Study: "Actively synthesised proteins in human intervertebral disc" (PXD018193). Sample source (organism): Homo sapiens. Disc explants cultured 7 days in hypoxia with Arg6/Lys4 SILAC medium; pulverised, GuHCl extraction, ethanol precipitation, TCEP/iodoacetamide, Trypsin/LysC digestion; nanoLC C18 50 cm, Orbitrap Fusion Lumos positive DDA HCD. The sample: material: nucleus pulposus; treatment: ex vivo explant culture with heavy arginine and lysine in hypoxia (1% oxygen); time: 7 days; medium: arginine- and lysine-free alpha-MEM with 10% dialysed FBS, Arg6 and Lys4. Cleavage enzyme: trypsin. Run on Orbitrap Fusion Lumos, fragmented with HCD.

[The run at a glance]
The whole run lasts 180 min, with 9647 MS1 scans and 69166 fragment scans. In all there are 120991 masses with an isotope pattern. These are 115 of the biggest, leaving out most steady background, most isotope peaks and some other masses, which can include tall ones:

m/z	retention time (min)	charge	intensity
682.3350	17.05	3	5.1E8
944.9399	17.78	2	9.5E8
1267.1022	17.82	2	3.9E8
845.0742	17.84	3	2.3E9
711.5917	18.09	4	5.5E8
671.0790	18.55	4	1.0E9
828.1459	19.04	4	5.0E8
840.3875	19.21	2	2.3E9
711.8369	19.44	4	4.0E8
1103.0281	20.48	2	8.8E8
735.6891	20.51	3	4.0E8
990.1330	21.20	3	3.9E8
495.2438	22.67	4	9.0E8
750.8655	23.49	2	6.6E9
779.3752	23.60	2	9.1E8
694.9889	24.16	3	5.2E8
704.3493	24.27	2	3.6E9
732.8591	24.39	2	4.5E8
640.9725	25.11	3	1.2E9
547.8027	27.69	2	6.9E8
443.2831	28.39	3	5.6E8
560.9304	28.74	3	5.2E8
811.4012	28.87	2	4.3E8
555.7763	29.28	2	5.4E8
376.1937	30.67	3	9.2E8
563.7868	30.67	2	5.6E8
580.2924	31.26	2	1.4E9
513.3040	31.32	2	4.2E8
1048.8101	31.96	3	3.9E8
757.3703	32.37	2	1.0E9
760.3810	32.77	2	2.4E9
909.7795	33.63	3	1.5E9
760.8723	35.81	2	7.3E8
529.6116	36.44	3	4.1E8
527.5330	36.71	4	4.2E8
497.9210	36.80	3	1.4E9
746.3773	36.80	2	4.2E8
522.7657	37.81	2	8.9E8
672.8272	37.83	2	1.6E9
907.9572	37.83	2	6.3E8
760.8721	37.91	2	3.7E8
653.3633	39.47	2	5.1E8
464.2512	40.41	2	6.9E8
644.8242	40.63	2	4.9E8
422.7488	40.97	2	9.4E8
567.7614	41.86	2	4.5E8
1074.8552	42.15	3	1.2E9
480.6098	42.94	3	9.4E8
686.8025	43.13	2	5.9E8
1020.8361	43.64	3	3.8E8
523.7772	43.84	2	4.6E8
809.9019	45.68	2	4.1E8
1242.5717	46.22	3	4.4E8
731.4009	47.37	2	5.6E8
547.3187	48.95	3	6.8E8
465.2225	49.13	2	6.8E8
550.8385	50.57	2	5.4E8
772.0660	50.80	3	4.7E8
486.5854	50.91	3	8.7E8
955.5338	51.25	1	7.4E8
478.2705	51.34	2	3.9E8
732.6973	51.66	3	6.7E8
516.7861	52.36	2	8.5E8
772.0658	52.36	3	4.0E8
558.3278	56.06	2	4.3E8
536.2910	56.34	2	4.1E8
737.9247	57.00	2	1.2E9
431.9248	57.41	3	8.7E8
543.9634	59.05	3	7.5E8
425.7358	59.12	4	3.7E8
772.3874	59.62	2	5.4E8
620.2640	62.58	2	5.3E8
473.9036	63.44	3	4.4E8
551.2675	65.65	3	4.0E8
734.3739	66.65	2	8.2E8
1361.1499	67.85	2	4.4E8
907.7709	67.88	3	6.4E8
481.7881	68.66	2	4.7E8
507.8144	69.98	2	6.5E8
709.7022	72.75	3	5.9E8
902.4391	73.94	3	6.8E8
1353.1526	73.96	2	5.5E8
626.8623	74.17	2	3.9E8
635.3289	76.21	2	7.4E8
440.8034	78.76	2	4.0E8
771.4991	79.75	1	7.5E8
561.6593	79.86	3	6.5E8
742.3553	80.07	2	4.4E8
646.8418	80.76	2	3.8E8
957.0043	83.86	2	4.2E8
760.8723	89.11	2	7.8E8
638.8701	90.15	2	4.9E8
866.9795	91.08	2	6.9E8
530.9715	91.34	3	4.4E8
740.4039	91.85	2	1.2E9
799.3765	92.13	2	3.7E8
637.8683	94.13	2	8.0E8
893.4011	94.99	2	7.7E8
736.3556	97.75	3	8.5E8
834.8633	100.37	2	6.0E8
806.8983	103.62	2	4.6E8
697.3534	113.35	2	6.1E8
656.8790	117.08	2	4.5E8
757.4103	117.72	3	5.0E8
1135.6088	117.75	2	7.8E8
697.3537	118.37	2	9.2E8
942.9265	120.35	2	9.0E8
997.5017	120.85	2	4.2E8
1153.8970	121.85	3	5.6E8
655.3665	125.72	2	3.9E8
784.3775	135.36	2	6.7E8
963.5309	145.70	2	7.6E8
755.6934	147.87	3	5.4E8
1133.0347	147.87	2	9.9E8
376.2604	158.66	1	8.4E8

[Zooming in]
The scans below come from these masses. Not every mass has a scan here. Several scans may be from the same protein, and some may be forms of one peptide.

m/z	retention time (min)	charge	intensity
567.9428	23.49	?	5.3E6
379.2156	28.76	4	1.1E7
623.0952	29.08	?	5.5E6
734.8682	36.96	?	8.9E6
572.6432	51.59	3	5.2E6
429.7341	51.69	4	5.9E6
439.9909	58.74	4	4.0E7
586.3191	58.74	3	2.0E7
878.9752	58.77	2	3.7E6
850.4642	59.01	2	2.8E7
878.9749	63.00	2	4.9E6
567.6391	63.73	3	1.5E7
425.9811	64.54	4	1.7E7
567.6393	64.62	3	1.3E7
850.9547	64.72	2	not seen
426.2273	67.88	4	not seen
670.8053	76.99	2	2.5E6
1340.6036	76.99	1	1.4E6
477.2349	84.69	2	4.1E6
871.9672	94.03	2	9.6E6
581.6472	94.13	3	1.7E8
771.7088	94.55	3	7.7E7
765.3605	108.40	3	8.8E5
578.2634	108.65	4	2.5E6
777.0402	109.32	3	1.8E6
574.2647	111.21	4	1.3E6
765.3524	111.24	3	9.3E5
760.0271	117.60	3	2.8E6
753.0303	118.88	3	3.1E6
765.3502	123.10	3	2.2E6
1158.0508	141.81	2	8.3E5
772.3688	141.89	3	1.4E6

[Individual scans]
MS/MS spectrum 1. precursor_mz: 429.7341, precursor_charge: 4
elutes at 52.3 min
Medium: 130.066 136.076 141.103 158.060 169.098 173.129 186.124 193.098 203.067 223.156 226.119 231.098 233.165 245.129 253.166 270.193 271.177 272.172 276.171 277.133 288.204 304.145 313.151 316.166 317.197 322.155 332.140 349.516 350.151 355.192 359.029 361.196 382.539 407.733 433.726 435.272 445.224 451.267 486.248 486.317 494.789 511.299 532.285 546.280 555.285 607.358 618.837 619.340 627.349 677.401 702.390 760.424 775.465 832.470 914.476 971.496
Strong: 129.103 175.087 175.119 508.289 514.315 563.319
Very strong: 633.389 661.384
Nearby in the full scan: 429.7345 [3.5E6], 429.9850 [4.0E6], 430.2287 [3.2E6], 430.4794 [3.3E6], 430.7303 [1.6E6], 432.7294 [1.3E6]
First choice: W(+15.99)FLQHRPQVGYIR (confidence 75%)
From: Cartilage oligomeric matrix protein (COMP, P49747) (or a close relative), if the peptide is right
Peaks accounted for: 136.076 is Y immonium, 175.087 is a1, 175.119 is y1, 270.193 is y2-H2O, 271.177 is y2-NH3, 288.204 is y2, 322.155 is a2, 332.140 is b2-H2O, 350.151 is b2, 433.726 is b6-H2O^2, 445.224 is b3-H2O, 451.267 is y3, 494.789 is y8^2, 508.289 is y4, 546.280 is b8-H2O^2, 555.285 is b8^2, 563.319 is y9^2, 607.358 is y5, 618.837 is y10-NH3^2, 619.340 is y10-NH3^2 13C, 627.349 is y10^2, 832.470 is y7

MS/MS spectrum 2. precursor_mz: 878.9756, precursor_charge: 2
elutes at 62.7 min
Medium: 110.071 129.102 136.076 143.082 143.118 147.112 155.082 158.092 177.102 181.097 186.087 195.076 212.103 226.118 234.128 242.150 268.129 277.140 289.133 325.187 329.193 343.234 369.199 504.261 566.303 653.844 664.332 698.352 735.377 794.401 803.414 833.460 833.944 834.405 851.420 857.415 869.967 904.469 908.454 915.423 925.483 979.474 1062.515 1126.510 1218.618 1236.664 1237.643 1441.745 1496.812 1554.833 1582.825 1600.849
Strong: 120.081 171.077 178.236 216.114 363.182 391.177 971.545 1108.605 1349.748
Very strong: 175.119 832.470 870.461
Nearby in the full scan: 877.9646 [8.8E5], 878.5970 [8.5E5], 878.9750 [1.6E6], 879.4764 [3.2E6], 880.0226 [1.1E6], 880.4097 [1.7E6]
First choice: (+57.02)-WFLQHRPQVGYIR (confidence 75%)
From: Cartilage oligomeric matrix protein (COMP, P49747) (or a close relative), if the peptide is right
Peaks accounted for: 110.071 is H immonium, 120.081 is F immonium, 136.076 is Y immonium, 158.092 is y1-NH3, 175.119 is y1, 216.114 is a1, 226.118 is internal PQ, 242.150 is internal LQ, 325.187 is internal PQV, 363.182 is a2, 391.177 is b2, 504.261 is b3, 653.844 is b10^2, 735.377 is b11^2, 832.470 is y7, 869.967 is prec-H2O^2, 870.461 is prec-NH3^2, 908.454 is b6-NH3, 925.483 is b6, 971.545 is y8-NH3, 1108.605 is y9-NH3, 1236.664 is y10-NH3, 1349.748 is y11-NH3, 1496.812 is y12-NH3, 1554.833 is a12, 1582.825 is b12

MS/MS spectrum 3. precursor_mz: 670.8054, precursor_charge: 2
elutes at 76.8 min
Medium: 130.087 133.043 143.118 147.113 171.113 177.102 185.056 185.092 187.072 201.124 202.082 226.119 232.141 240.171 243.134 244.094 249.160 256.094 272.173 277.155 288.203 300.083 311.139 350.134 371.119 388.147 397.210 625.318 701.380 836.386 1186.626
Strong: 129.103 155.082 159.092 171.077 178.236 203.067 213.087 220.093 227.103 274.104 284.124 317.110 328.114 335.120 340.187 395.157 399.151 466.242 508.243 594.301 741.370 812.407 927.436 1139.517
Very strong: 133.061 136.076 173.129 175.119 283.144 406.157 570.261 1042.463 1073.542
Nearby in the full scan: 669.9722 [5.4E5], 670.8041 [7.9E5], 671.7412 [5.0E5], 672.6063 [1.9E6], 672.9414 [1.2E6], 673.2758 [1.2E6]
First choice: FYEGPELVADSN (confidence 99%)
From: Cartilage oligomeric matrix protein (COMP, P49747)
Peaks accounted for: 133.061 is y1, 136.076 is Y immonium, 202.082 is y2-H2O, 203.067 is y2-NH3, 220.093 is y2, 256.094 is internal ADS-H2O, 274.104 is internal ADS, 283.144 is a2, 284.124 is internal EGP, 311.139 is b2, 317.110 is y3-H2O, 335.120 is y3, 340.187 is internal PEL, 350.134 is internal YEG, 388.147 is y4-H2O, 397.210 is internal GPEL, 406.157 is y4, 625.318 is internal PELVAD, 836.386 is b7

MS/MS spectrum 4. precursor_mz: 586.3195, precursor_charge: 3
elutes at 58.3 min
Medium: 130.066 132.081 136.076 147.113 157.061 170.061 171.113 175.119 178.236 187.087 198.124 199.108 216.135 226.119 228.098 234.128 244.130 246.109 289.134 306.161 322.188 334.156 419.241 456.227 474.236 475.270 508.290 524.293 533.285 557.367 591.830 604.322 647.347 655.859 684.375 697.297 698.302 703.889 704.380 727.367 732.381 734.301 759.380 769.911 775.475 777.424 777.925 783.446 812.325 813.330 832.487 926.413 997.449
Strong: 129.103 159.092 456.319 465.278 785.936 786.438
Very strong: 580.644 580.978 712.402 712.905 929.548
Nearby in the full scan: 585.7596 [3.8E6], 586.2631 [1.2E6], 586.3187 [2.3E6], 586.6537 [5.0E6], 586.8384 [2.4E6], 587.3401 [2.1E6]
First choice: WFLQH(+57.02)RPQVGYIR (confidence 65%)
From: Cartilage oligomeric matrix protein (COMP, P49747) (or a close relative), if the peptide is right
Peaks accounted for: 136.076 is Y immonium, 159.092 is W immonium, 175.119 is y1, 306.161 is a2, 334.156 is b2, 419.241 is a3, 475.270 is y11^3, 508.290 is y4, 524.293 is y12^3, 580.644 is prec-NH3^3, 580.978 is prec-NH3^3 13C, 591.830 is y9^2, 647.347 is y10-NH3^2, 655.859 is y10^2, 703.889 is y11-NH3^2, 712.402 is y11^2, 712.905 is y11^2 13C, 777.424 is y12-NH3^2, 777.925 is y12-NH3^2 13C, 785.936 is y12^2, 786.438 is y12^2 13C

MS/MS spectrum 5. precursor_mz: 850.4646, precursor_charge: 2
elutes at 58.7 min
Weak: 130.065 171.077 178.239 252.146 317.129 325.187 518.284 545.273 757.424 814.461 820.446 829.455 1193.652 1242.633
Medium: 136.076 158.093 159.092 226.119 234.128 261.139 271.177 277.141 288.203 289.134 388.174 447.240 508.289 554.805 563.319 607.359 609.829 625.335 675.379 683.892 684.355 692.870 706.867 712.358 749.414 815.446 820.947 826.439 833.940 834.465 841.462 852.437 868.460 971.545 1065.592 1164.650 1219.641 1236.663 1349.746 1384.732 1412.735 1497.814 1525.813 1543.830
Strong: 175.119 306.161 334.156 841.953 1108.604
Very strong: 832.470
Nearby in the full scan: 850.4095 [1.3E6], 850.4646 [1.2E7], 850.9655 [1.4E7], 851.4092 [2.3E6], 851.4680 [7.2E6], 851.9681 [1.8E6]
First choice: WFLQHRPQVGYIR (confidence 99%)
From: Cartilage oligomeric matrix protein (COMP, P49747) (or a close relative)
Peaks accounted for: 136.076 is Y immonium, 158.093 is y1-NH3, 159.092 is W immonium, 175.119 is y1, 226.119 is internal PQ, 271.177 is y2-NH3, 288.203 is y2, 306.161 is a2, 325.187 is internal PQV, 334.156 is b2, 447.240 is b3, 508.289 is y4, 545.273 is internal PQVGY, 554.805 is y9-NH3^2, 563.319 is y9^2, 607.359 is y5, 625.335 is b10^2, 675.379 is y11-NH3^2, 683.892 is y11^2, 706.867 is b11^2, 712.358 is b5, 757.424 is y12^2, 815.446 is y7-NH3, 832.470 is y7, 841.462 is prec-H2O^2, 841.953 is prec-NH3^2, 868.460 is b6, 971.545 is y8-NH3, 1108.604 is y9-NH3, 1236.663 is y10-NH3, 1349.746 is y11-NH3, 1384.732 is a11, 1412.735 is b11, 1497.814 is a12, 1525.813 is b12

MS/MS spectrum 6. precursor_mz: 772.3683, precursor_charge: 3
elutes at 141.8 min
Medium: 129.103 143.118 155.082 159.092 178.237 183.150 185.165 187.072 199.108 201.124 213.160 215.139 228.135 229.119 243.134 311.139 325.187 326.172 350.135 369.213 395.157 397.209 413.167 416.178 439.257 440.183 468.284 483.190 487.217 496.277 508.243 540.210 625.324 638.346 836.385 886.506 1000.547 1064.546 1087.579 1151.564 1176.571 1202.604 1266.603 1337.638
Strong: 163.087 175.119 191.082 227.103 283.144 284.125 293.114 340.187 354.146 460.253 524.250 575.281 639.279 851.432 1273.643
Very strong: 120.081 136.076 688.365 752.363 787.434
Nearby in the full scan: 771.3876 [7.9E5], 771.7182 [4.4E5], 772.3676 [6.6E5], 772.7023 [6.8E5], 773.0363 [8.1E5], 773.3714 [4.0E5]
First choice: (+43.01)-FYEGPELVADSNVVLDTTM(+15.99)R (confidence 90%)
From: Cartilage oligomeric matrix protein (COMP, P49747)
Peaks accounted for: 120.081 is F immonium, 136.076 is Y immonium, 155.082 is internal GP, 163.087 is a1, 175.119 is y1, 185.165 is internal LV-CO, 187.072 is internal EG, 191.082 is b1, 199.108 is internal PE-CO, 201.124 is internal LD-CO, 213.160 is internal LV, 215.139 is internal EL-CO, 227.103 is internal PE, 229.119 is internal LD, 243.134 is internal EL, 284.125 is internal EGP, 293.114 is internal YE, 311.139 is y5-H2O^2, 340.187 is internal PEL, 350.135 is internal YEG, 354.146 is b2, 397.209 is internal GPEL, 413.167 is internal EGPE, 416.178 is internal DSNV, 439.257 is internal PELV, 460.253 is y4-CH4SO, 483.190 is b3, 524.250 is y4, 540.210 is b4, 575.281 is y5-CH4SO, 625.324 is internal PELVAD, 639.279 is y5, 688.365 is y6-CH4SO, 752.363 is y6, 787.434 is y7-CH4SO, 851.432 is y7, 886.506 is y8-CH4SO, 1000.547 is y9-CH4SO, 1064.546 is y9, 1087.579 is y10-CH4SO, 1202.604 is y11-CH4SO, 1266.603 is y11, 1273.643 is y12-CH4SO, 1337.638 is y12

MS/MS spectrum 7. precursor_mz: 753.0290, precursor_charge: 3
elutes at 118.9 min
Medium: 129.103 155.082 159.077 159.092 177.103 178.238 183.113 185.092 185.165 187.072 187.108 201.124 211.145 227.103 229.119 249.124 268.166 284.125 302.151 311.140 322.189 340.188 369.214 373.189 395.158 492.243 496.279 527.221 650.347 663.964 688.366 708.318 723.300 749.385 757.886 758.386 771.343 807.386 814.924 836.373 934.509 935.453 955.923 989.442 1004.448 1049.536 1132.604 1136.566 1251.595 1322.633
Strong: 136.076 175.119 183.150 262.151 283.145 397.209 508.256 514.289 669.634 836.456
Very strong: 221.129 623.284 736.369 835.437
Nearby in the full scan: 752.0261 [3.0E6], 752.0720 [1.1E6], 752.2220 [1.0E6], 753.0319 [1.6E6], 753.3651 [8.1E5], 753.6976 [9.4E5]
Against scan 3, the neutral mass is about 916.47 Da heavier. Shared peaks include scan 3's b2. Shifted by that mass: scan 3's y1 to 1049.536 (y9 here), y2 to 1136.566 (y10 here), y3 to 1251.595 (y11 here), y4 to 1322.633 (y12 here).
First choice: FYEGPELVADSN(+0.98)VVLDTTMR (confidence 99%)
From: Cartilage oligomeric matrix protein (COMP, P49747)
Peaks accounted for: 136.076 is Y immonium, 175.119 is y1, 283.145 is a2, 284.125 is internal EGP, 311.140 is b2, 340.188 is internal PEL, 397.209 is internal GPEL, 508.256 is y4, 623.284 is y5, 723.300 is b6, 736.369 is y6, 835.437 is y7, 934.509 is y8, 935.453 is b8, 1049.536 is y9, 1136.566 is y10, 1251.595 is y11, 1322.633 is y12

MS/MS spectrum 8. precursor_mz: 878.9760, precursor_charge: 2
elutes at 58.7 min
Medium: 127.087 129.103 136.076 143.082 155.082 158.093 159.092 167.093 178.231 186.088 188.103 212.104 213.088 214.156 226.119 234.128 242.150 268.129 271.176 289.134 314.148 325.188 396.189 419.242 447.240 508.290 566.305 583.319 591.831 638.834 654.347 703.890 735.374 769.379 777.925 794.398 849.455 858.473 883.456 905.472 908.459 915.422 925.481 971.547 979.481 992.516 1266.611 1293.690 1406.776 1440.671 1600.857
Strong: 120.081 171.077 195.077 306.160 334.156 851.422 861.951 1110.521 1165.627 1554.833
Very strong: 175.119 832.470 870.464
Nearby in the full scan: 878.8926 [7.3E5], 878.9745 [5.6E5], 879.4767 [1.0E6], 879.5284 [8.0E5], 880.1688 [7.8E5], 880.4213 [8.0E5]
Relative to scan 5, this peptide measures about 57.02 Da heavier. Shared peaks include scan 5's b2, b3, y1, y4 and y7. Shifted by that mass, divided by the ion's charge: scan 5's b5 to 769.379, b6 to 925.481, b11^2 to 735.374, y9^2 to 591.831.
First choice: WFLQH(+57.02)RPQVGYIR (confidence 90%)
From: Cartilage oligomeric matrix protein (COMP, P49747) (or a close relative)
Peaks accounted for: 120.081 is F immonium, 136.076 is Y immonium, 158.093 is y1-NH3, 159.092 is W immonium, 175.119 is y1, 214.156 is internal LQ-CO, 226.119 is internal PQ, 242.150 is internal LQ, 271.176 is y2-NH3, 306.160 is a2, 325.188 is internal PQV, 334.156 is b2, 419.242 is a3, 447.240 is b3, 508.290 is y4, 583.319 is y9-NH3^2, 591.831 is y9^2, 703.890 is y11-NH3^2, 735.374 is b11^2, 769.379 is b5, 832.470 is y7, 870.464 is prec-NH3^2, 908.459 is b6-NH3, 925.481 is b6, 971.547 is y8-NH3, 1165.627 is y9-NH3, 1293.690 is y10-NH3, 1406.776 is y11-NH3

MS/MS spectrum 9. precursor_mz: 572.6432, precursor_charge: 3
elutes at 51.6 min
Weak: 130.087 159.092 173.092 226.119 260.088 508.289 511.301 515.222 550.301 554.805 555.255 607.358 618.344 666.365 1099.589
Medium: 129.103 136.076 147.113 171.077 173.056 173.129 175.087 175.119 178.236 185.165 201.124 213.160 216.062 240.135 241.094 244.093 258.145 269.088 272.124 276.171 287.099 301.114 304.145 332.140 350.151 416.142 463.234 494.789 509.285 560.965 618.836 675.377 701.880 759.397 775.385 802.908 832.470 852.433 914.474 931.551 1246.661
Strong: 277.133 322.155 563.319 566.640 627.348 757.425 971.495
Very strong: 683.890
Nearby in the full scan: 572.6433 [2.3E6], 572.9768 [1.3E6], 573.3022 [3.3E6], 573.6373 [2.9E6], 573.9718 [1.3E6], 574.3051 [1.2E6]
Compared with scan 5, the neutral mass is about 15.99 Da heavier. Recurring here: that scan's y1, y4, y5, y7, y9^2, y11^2 and y12^2. Moved by the same mass: that scan's b2 to 350.151, b3 to 463.234.
First choice: W(+15.99)FLQHRPQVGYIR (confidence 90%)
From: Cartilage oligomeric matrix protein (COMP, P49747) (or a close relative)
Peaks accounted for: 136.076 is Y immonium, 159.092 is W immonium, 175.087 is a1, 175.119 is y1, 226.119 is internal PQ, 322.155 is a2, 332.140 is b2-H2O, 350.151 is b2, 463.234 is b3, 494.789 is y8^2, 508.289 is y4, 554.805 is y9-NH3^2, 563.319 is y9^2, 566.640 is prec-H2O^3, 607.358 is y5, 618.836 is y10-NH3^2, 627.348 is y10^2, 675.377 is y11-NH3^2, 683.890 is y11^2, 757.425 is y12^2, 832.470 is y7

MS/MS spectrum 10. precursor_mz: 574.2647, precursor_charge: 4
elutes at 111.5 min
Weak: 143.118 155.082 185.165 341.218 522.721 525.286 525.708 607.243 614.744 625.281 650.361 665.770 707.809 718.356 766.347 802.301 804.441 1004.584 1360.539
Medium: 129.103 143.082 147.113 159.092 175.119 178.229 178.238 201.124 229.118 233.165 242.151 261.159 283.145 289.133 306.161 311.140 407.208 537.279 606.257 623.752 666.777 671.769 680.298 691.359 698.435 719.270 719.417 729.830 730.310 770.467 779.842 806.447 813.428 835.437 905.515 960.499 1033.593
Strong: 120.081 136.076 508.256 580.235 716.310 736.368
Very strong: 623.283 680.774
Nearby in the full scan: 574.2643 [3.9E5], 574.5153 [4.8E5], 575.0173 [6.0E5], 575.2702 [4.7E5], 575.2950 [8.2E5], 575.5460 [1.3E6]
Against scan 7, this peptide measures about 36.96 Da heavier. Shared peaks include scan 7's b2, y1, y4, y5, y6 and y7.
First choice: FYEGPELVADSNVVLDTTMR and a calcium ion in place of two protons (+37.947 Da), position not fixed by the fragments (confidence 90%)
From: Cartilage oligomeric matrix protein (COMP, P49747)
Peaks accounted for: 120.081 is F immonium, 136.076 is Y immonium, 175.119 is y1, 283.145 is a2, 289.133 is y2-NH3, 306.161 is y2, 311.140 is b2, 407.208 is y3, 508.256 is y4, 606.257 is y5-NH3, 623.283 is y5, 680.298 is y12^2, 718.356 is y6-H2O, 729.830 is y13^2, 736.368 is y6, 835.437 is y7, 1360.539 is b12

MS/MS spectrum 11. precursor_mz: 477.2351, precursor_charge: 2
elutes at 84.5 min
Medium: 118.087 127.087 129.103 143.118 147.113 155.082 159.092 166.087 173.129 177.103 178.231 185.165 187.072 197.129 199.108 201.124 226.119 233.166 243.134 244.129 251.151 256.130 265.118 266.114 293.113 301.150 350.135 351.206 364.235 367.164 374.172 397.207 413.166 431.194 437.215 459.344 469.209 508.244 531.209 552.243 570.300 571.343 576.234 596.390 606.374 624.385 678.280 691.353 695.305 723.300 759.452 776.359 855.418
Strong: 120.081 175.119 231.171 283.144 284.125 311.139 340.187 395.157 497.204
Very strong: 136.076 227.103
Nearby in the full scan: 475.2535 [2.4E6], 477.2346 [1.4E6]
First choice: FYEGPELV (confidence 45%)
From: Cartilage oligomeric matrix protein (COMP, P49747), if the peptide is right
Peaks accounted for: 118.087 is y1, 120.081 is F immonium, 136.076 is Y immonium, 231.171 is y2, 266.114 is internal EGP-H2O, 283.144 is a2, 284.125 is internal EGP, 311.139 is b2, 340.187 is internal PEL, 350.135 is internal YEG, 397.207 is internal GPEL, 413.166 is internal EGPE, 469.209 is a4, 497.204 is b4, 695.305 is a6, 723.300 is b6

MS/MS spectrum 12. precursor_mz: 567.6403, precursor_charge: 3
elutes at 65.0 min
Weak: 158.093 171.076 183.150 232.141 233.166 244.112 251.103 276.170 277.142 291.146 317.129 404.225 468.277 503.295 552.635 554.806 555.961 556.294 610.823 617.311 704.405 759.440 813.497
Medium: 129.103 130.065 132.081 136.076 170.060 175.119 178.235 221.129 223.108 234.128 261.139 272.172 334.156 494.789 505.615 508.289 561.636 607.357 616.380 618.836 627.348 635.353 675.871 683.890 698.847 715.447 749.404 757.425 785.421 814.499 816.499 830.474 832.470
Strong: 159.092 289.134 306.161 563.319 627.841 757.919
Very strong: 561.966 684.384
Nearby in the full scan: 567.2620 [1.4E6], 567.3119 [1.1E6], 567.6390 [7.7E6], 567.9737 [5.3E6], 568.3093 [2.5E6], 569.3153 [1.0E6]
Compared with scan 5, this peptide measures about 0.98 Da heavier. The peaks in common include scan 5's b2, y1, y4, y5, y7 and y9^2. Shifted by that mass, divided by the ion's charge: that scan's y11^2 to 684.384, y12^2 to 757.919.
First choice: WFLQ(+0.98)HRPQVGYIR (confidence 99%)
From: Cartilage oligomeric matrix protein (COMP, P49747) (or a close relative)
Peaks accounted for: 136.076 is Y immonium, 158.093 is y1-NH3, 159.092 is W immonium, 175.119 is y1, 306.161 is a2, 334.156 is b2, 494.789 is y8^2, 505.615 is y12^3, 508.289 is y4, 554.806 is y9-NH3^2, 561.636 is prec-H2O^3, 561.966 is prec-NH3^3, 563.319 is y9^2, 607.357 is y5, 617.311 is b10-NH3^2, 627.841 is y10^2, 675.871 is y11-NH3^2, 684.384 is y11^2, 698.847 is b11-NH3^2, 749.404 is y12-NH3^2, 757.919 is y12^2, 832.470 is y7

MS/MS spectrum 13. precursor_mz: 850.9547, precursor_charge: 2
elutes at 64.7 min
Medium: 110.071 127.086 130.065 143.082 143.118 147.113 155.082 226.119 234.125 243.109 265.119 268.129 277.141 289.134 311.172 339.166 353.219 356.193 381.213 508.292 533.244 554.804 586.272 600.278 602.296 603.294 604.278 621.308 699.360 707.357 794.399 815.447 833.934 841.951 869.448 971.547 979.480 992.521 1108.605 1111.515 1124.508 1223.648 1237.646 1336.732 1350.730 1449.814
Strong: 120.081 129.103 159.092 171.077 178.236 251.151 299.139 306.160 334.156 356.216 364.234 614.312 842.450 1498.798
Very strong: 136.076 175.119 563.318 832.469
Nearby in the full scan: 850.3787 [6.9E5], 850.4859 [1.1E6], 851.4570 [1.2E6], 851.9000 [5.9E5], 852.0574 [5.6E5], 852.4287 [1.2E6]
Same neutral mass as scan 12, in a different charge state and at about the same time. Recurring here: scan 12's b2, y1, y4, y7 and y9^2.
First choice: WFLQ(+0.98)HRPQVGYIR (confidence 99%)
From: Cartilage oligomeric matrix protein (COMP, P49747) (or a close relative)
Peaks accounted for: 110.071 is H immonium, 120.081 is F immonium, 136.076 is Y immonium, 159.092 is W immonium, 175.119 is y1, 226.119 is internal PQ, 306.160 is a2, 334.156 is b2, 508.292 is y4, 554.804 is y9-NH3^2, 563.318 is y9^2, 707.357 is b11^2, 815.447 is y7-NH3, 832.469 is y7, 841.951 is prec-H2O^2, 842.450 is prec-NH3^2, 869.448 is b6, 971.547 is y8-NH3, 1108.605 is y9-NH3, 1237.646 is y10-NH3, 1350.730 is y11-NH3

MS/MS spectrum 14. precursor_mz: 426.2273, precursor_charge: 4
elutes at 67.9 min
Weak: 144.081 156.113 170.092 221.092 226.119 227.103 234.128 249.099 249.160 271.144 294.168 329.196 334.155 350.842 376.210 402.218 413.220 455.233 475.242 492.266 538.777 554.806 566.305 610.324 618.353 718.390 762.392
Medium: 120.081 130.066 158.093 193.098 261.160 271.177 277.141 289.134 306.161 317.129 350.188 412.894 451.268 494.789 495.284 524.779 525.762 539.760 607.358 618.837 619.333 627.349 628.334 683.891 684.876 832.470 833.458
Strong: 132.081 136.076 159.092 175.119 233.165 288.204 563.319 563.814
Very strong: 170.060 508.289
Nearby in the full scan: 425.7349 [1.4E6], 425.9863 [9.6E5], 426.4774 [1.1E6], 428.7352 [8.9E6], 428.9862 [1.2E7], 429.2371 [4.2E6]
Compared with scan 12, this peptide measures about 0.98 Da heavier. Recurring here: that scan's b2, y1, y4 and y5. Moved by the same mass, divided by the ion's charge: scan 12's y7 to 833.458, y8^2 to 495.284, y9^2 to 563.814, y10^2 to 628.334, y11^2 to 684.876.
First choice: WFLQ(+0.98)HRPQ(+0.98)VGYIR (confidence 90%); WFLQ(+0.98)HR(+0.98)PQVGYIR (confidence 5%)
From: Cartilage oligomeric matrix protein (COMP, P49747) (or a close relative)
Fragments explained for the first candidate: 120.081 is F immonium, 136.076 is Y immonium, 158.093 is y1-NH3, 159.092 is W immonium, 175.119 is y1, 193.098 is internal GY-CO, 221.092 is internal GY, 227.103 is internal PQ(+0.98), 233.165 is internal FL-CO, 261.160 is internal FL, 271.177 is y2-NH3, 288.204 is y2, 294.168 is internal HR, 306.161 is a2, 334.155 is b2, 376.210 is y9^3, 451.268 is y3, 475.242 is b7-NH3^2, 495.284 is y8^2, 508.289 is y4, 539.760 is b8-NH3^2, 563.814 is y9^2, 607.358 is y5, 628.334 is y10^2, 684.876 is y11^2, 833.458 is y7

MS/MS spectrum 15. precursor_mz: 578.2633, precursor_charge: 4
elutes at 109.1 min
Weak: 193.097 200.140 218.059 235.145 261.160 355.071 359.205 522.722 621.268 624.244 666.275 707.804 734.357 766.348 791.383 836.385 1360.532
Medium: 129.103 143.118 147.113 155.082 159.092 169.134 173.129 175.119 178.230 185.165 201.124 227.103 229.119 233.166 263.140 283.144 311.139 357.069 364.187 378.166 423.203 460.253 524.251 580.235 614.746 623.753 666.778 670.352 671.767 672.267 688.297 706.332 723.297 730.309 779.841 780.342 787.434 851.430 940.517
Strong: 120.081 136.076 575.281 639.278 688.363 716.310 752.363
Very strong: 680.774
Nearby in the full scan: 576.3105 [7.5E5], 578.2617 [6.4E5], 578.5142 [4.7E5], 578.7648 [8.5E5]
Against scan 10, this peptide measures about 15.99 Da heavier. Recurring here: scan 10's b2, b12 and y1. Shifted by that mass: that scan's y3 to 423.203, y4 to 524.251, y5 to 639.278, y6 to 752.363, y7 to 851.430.
First choice: FYEGPELVADSNVVLDTTM(+15.99)R with a calcium ion in place of two protons (+37.947 Da); the site is not settled (confidence 90%)
From: Cartilage oligomeric matrix protein (COMP, P49747)
Peaks accounted for: 120.081 is F immonium, 136.076 is Y immonium, 175.119 is y1, 283.144 is a2, 311.139 is b2, 359.205 is y3-CH4SO, 423.203 is y3, 460.253 is y4-CH4SO, 524.251 is y4, 575.281 is y5-CH4SO, 621.268 is y5-H2O, 639.278 is y5, 688.297 is y12^2, 688.363 is y6-CH4SO, 723.297 is b6, 734.357 is y6-H2O, 752.363 is y6, 787.434 is y7-CH4SO, 836.385 is b7, 851.430 is y7, 1360.532 is b12

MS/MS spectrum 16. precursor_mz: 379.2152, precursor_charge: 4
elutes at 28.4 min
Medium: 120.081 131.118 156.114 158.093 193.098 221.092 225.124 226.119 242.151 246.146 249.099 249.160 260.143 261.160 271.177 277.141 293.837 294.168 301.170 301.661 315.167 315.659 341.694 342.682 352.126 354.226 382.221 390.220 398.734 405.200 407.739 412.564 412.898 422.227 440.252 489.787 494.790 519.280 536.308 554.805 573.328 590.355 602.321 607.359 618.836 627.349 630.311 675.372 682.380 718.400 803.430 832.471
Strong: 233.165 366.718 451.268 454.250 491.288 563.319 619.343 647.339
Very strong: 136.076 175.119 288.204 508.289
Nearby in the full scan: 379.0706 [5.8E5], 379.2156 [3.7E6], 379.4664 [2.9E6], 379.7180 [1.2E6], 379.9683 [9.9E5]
Against scan 5, this peptide measures about 186.08 Da lighter. Recurring here: scan 5's y1, y2, y4, y5, y7 and y9^2. Shifted by that mass: that scan's b3 to 261.160 (b2 here), b6 to 682.380 (b5 here).
First choice: FLQHRPQVGYIR (confidence 99%)
From: Cartilage oligomeric matrix protein (COMP, P49747) (or a close relative)
Peaks accounted for: 120.081 is F immonium, 136.076 is Y immonium, 158.093 is y1-NH3, 175.119 is y1, 193.098 is internal GY-CO, 221.092 is internal GY, 226.119 is internal PQ, 233.165 is a2, 242.151 is internal LQ, 261.160 is b2, 271.177 is y2-NH3, 288.204 is y2, 294.168 is internal HR, 341.694 is b5^2, 382.221 is internal RPQ, 390.220 is b6^2, 422.227 is internal QHR, 451.268 is y3, 454.250 is b7^2, 494.790 is y8^2, 508.289 is y4, 519.280 is internal QHRP, 554.805 is y9-NH3^2, 563.319 is y9^2, 607.359 is y5, 618.836 is y10-NH3^2, 627.349 is y10^2, 675.372 is y11-NH3^2, 682.380 is b5, 832.471 is y7

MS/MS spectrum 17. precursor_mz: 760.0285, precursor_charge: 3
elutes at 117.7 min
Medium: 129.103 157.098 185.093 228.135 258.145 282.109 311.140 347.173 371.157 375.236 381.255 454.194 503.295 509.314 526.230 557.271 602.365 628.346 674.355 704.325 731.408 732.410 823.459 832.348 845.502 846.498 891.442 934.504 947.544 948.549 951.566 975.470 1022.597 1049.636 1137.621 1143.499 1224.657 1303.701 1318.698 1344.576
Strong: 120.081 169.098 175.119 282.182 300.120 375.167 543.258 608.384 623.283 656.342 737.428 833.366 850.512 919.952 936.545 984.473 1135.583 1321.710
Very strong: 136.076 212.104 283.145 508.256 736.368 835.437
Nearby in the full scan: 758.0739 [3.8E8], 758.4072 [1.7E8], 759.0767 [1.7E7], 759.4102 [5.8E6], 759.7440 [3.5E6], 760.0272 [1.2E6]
Compared with scan 10, the neutral mass is about 15.97 Da lighter. The peaks in common include scan 10's b2, y1, y4, y5, y6 and y7. Shifted by that mass: that scan's b12 to 1344.576.
First choice: FYEGPELVADSNVVLDTTMR plus a sodium ion in place of a proton (+21.982 Da), site not determined (confidence 90%)
From: Cartilage oligomeric matrix protein (COMP, P49747)
Peaks accounted for: 120.081 is F immonium, 136.076 is Y immonium, 175.119 is y1, 283.145 is a2, 311.140 is b2, 508.256 is y4, 623.283 is y5, 736.368 is y6, 835.437 is y7, 891.442 is y16^2, 919.952 is y17^2, 934.504 is y8, 975.470 is y18-H2O^2, 984.473 is y18^2, 1135.583 is y10, 1143.499 is b10, 1344.576 is b12

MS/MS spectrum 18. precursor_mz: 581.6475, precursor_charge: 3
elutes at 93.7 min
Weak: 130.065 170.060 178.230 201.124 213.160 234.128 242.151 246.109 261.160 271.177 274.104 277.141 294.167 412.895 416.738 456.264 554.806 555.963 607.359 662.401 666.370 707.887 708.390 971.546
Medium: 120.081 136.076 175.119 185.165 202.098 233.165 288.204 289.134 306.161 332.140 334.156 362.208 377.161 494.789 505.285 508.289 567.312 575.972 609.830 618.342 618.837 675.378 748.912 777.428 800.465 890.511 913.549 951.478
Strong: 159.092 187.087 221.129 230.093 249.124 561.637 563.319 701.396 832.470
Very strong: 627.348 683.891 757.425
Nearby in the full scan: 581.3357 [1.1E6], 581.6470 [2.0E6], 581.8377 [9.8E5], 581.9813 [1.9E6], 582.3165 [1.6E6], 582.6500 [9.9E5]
Against scan 8, the neutral mass is about 14.02 Da lighter. Shared peaks include scan 8's y1, y4 and y7.
First choice: (+43.01)-WFLQHRPQVGYIR (confidence 90%)
From: Cartilage oligomeric matrix protein (COMP, P49747) (or a close relative)
Peaks accounted for: 120.081 is F immonium, 136.076 is Y immonium, 159.092 is W immonium, 175.119 is y1, 202.098 is a1, 230.093 is b1, 233.165 is internal FL-CO, 242.151 is internal LQ, 261.160 is internal FL, 271.177 is y2-NH3, 288.204 is y2, 294.167 is internal HR, 377.161 is b2, 416.738 is y7^2, 456.264 is y11^3, 494.789 is y8^2, 505.285 is y12^3, 508.289 is y4, 554.806 is y9-NH3^2, 563.319 is y9^2, 575.972 is prec-NH3^3, 607.359 is y5, 618.837 is y10-NH3^2, 627.348 is y10^2, 675.378 is y11-NH3^2, 683.891 is y11^2, 748.912 is y12-NH3^2, 757.425 is y12^2, 832.470 is y7, 971.546 is y8-NH3

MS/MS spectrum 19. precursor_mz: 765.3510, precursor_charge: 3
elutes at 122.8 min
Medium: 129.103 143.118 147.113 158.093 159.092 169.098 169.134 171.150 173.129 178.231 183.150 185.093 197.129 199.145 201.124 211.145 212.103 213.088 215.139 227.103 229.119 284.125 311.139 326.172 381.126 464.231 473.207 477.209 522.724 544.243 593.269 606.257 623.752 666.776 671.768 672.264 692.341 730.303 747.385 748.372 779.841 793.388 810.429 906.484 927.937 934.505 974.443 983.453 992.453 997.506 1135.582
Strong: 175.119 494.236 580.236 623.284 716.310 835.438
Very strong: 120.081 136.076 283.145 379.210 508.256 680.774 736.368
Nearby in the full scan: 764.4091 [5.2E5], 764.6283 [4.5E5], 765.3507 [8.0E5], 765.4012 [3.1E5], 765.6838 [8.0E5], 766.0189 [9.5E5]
First choice: FYEGPELVADSNVVLDTTMR and a calcium ion in place of two protons (+37.947 Da), position not fixed by the fragments (confidence 40%)
From: Cartilage oligomeric matrix protein (COMP, P49747), if the peptide is right
Peaks accounted for: 120.081 is F immonium, 136.076 is Y immonium, 158.093 is y1-NH3, 171.150 is internal VV-CO, 175.119 is y1, 199.145 is internal VV, 201.124 is internal LD-CO, 229.119 is internal LD, 283.145 is a2, 284.125 is internal EGP, 311.139 is b2, 508.256 is y4, 606.257 is y5-NH3, 623.284 is y5, 736.368 is y6, 835.438 is y7, 927.937 is y17^2, 934.505 is y8, 983.453 is y18-H2O^2, 992.453 is y18^2, 1135.582 is y10

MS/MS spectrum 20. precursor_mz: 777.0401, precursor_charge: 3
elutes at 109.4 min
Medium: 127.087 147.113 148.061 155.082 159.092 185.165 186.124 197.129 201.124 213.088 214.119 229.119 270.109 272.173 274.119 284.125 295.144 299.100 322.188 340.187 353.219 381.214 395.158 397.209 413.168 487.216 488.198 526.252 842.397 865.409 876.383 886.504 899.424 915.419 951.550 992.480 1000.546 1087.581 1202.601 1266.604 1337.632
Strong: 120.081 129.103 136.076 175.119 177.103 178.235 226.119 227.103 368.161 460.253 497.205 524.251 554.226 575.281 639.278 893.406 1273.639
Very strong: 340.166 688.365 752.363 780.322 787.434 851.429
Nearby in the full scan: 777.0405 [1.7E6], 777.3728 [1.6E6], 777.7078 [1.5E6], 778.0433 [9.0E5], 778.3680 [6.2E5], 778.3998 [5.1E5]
Relative to scan 6, the neutral mass is about 14.02 Da heavier. Shared peaks include scan 6's y1, y4, y5, y6, y7, y11 and y12. Shifted by that mass: scan 6's b2 to 368.161, b3 to 497.205, b4 to 554.226.
First choice: (+57.02)-FYEGPELVADSNVVLDTTM(+15.99)R (confidence 70%)
From: Cartilage oligomeric matrix protein (COMP, P49747), if the peptide is right
Peaks accounted for: 120.081 is F immonium, 127.087 is internal GP-CO, 136.076 is Y immonium, 155.082 is internal GP, 175.119 is y1, 177.103 is a1, 186.124 is internal NV-CO, 201.124 is internal LD-CO, 214.119 is internal NV, 227.103 is internal PE, 229.119 is internal LD, 284.125 is internal EGP, 340.166 is a2, 340.187 is internal PEL, 368.161 is b2, 397.209 is internal GPEL, 413.168 is internal EGPE, 460.253 is y4-CH4SO, 497.205 is b3, 524.251 is y4, 554.226 is b4, 575.281 is y5-CH4SO, 639.278 is y5, 688.365 is y6-CH4SO, 752.363 is y6, 780.322 is b6, 787.434 is y7-CH4SO, 851.429 is y7, 865.409 is a7, 886.504 is y8-CH4SO, 893.406 is b7, 992.480 is b8, 1000.546 is y9-CH4SO, 1087.581 is y10-CH4SO, 1202.601 is y11-CH4SO, 1266.604 is y11, 1273.639 is y12-CH4SO, 1337.632 is y12

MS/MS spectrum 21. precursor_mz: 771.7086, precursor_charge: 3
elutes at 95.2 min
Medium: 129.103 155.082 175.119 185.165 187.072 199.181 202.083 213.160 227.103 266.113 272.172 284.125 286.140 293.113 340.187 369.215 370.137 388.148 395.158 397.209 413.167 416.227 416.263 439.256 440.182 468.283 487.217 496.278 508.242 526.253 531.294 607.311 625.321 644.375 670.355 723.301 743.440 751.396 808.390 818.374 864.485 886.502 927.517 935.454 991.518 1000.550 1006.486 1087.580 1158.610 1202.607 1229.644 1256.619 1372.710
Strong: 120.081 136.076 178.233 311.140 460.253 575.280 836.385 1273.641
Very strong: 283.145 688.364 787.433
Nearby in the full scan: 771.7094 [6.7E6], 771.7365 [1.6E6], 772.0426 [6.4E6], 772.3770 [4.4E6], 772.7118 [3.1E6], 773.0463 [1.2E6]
First choice: FYEGPELVADSNVVLDTTM(+57.02)R (confidence 20%); FYEGPELVADSNVVLD(+57.02)TTMR (confidence 15%)
From: Cartilage oligomeric matrix protein (COMP, P49747), if the peptide is right
Fragments explained for the first candidate: 120.081 is F immonium, 136.076 is Y immonium, 175.119 is y1, 266.113 is internal EGP-H2O, 283.145 is y4^2, 284.125 is internal EGP, 286.140 is internal VAD, 311.140 is b2, 340.187 is internal PEL, 388.148 is internal ADSN, 397.209 is internal GPEL, 413.167 is internal EGPE, 439.256 is internal PELV, 440.182 is b3, 625.321 is y17^3, 723.301 is b6, 808.390 is a7, 818.374 is b7-H2O, 836.385 is b7, 935.454 is b8, 991.518 is y8, 1006.486 is b9

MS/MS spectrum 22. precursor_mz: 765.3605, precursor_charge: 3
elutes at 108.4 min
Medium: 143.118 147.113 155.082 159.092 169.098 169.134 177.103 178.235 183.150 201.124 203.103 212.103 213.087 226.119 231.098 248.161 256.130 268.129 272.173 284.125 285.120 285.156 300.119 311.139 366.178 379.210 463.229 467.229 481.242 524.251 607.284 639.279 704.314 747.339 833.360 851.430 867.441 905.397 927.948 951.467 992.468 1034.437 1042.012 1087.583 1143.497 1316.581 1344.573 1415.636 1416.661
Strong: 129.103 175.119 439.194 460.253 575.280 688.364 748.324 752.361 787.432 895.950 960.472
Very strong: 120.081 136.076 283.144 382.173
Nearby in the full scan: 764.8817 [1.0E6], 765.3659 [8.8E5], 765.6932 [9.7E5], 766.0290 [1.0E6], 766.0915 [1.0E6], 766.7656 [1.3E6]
Compared with scan 17, the neutral mass is about 16.00 Da heavier. Recurring here: scan 17's b2, b10, b12 and y1. Moved by the same mass, divided by the ion's charge: that scan's y4 to 524.251, y5 to 639.279, y6 to 752.361, y7 to 851.430, y17^2 to 927.948.
First choice: FYEGPELVADSNVVLDTTM(+15.99)R with a sodium ion in place of a proton (+21.982 Da) (unlocalised) (confidence 90%)
From: Cartilage oligomeric matrix protein (COMP, P49747)
Peaks accounted for: 120.081 is F immonium, 136.076 is Y immonium, 175.119 is y1, 212.103 is y3^2, 283.144 is a2, 284.125 is internal EGP, 311.139 is b2, 460.253 is y4-CH4SO, 524.251 is y4, 575.280 is y5-CH4SO, 639.279 is y5, 688.364 is y6-CH4SO, 752.361 is y6, 787.432 is y7-CH4SO, 851.430 is y7, 895.950 is y17-CH4SO^2, 927.948 is y17^2, 960.472 is y18-CH4SO^2, 992.468 is y18^2, 1143.497 is b10, 1316.581 is a12, 1344.573 is b12

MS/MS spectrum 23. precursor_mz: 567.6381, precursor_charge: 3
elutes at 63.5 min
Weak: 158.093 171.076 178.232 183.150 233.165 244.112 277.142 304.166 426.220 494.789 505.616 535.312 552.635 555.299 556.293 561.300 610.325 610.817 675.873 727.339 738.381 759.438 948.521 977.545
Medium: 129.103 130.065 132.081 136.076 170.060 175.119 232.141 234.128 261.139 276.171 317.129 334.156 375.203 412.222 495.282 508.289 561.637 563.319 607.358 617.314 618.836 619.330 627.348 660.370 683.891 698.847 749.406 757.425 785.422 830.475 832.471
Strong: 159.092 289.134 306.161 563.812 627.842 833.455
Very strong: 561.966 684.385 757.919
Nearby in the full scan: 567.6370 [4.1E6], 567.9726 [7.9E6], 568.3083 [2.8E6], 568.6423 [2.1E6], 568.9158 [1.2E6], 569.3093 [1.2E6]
The same neutral mass as scan 13, at another charge. A modification may sit on another residue here, which would move the fragments between the two sites. Shared peaks include scan 13's b2, y1 and y4.
First choice: WFLQHRPQ(+0.98)VGYIR (confidence 80%); WFLQ(+0.98)HRPQVGYIR (confidence 15%)
From: Cartilage oligomeric matrix protein (COMP, P49747) (or a close relative)
Fragments explained for the first candidate: 136.076 is Y immonium, 158.093 is y1-NH3, 159.092 is W immonium, 175.119 is y1, 306.161 is a2, 334.156 is b2, 426.220 is b6-NH3^2, 495.282 is y8^2, 505.616 is y12^3, 508.289 is y4, 535.312 is internal LQHR, 555.299 is y9-NH3^2, 561.637 is prec-H2O^3, 561.966 is prec-NH3^3, 563.812 is y9^2, 607.358 is y5, 617.314 is b10-NH3^2, 619.330 is y10-NH3^2, 627.842 is y10^2, 675.873 is y11-NH3^2, 684.385 is y11^2, 698.847 is b11-NH3^2, 749.406 is y12-NH3^2, 757.919 is y12^2, 833.455 is y7

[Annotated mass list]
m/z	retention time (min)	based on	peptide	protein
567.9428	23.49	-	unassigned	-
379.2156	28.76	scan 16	FLQHRPQVGYIR	COMP (or a close relative)
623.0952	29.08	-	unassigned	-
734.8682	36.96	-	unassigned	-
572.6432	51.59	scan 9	W(+15.99)FLQHRPQVGYIR	COMP (or a close relative)
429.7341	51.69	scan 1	W(+15.99)FLQHRPQVGYIR (uncertain)	COMP (or a close relative), if the peptide is right
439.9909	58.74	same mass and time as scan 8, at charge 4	WFLQH(+57.02)RPQVGYIR	COMP (or a close relative)
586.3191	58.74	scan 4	WFLQH(+57.02)RPQVGYIR (uncertain)	COMP (or a close relative), if the peptide is right
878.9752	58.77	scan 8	WFLQH(+57.02)RPQVGYIR	COMP (or a close relative)
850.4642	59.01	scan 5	WFLQHRPQVGYIR	COMP (or a close relative)
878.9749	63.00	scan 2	(+57.02)-WFLQHRPQVGYIR (uncertain)	COMP (or a close relative), if the peptide is right
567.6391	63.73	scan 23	WFLQHRPQ(+0.98)VGYIR (site uncertain)	COMP (or a close relative)
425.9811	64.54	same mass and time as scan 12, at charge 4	WFLQ(+0.98)HRPQVGYIR	COMP (or a close relative)
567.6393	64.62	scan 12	WFLQ(+0.98)HRPQVGYIR	COMP (or a close relative)
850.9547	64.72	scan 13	WFLQ(+0.98)HRPQVGYIR	COMP (or a close relative)
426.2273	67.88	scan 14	WFLQ(+0.98)HRPQ(+0.98)VGYIR (site uncertain)	COMP (or a close relative)
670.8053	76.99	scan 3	FYEGPELVADSN	COMP
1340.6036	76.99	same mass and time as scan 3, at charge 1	FYEGPELVADSN	COMP
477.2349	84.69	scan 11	FYEGPELV (only a guess)	COMP, if the peptide is right
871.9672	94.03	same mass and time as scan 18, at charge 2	(+43.01)-WFLQHRPQVGYIR	COMP (or a close relative)
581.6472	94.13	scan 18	(+43.01)-WFLQHRPQVGYIR	COMP (or a close relative)
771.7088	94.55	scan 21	FYEGPELVADSNVVLDTTM(+57.02)R (only a guess)	COMP, if the peptide is right
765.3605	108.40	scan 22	FYEGPELVADSNVVLDTTM(+15.99)R plus a sodium ion in place of a proton (+21.982 Da), site not determined	COMP
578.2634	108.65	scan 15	FYEGPELVADSNVVLDTTM(+15.99)R + a calcium ion in place of two protons (+37.947 Da) (site open)	COMP
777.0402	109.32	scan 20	(+57.02)-FYEGPELVADSNVVLDTTM(+15.99)R (uncertain)	COMP, if the peptide is right
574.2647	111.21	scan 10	FYEGPELVADSNVVLDTTMR and a calcium ion in place of two protons (+37.947 Da), position not fixed by the fragments	COMP
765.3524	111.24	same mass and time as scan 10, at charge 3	FYEGPELVADSNVVLDTTMR + a calcium ion in place of two protons (+37.947 Da) (site open)	COMP
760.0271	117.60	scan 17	FYEGPELVADSNVVLDTTMR + a sodium ion in place of a proton (+21.982 Da) (site open)	COMP
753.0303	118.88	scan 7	FYEGPELVADSN(+0.98)VVLDTTMR	COMP
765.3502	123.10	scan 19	FYEGPELVADSNVVLDTTMR and a calcium ion in place of two protons (+37.947 Da), position not fixed by the fragments (only a guess)	COMP, if the peptide is right
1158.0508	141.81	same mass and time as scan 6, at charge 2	(+43.01)-FYEGPELVADSNVVLDTTM(+15.99)R	COMP
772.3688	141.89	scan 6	(+43.01)-FYEGPELVADSNVVLDTTM(+15.99)R	COMP

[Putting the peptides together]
- Scans 3, 5, 6, 7, 8, 9, 10, 12, 13, 14, 15, 16, 17, 18, 22 and 23: 4 peptides of Cartilage oligomeric matrix protein (COMP, P49747). These scans cover residues 684-696 and 699-718 of its 757 residues. 2 of the peptides could also come from a close relative. Scans 1, 2, 4, 11, 19, 20 and 21 may belong here too.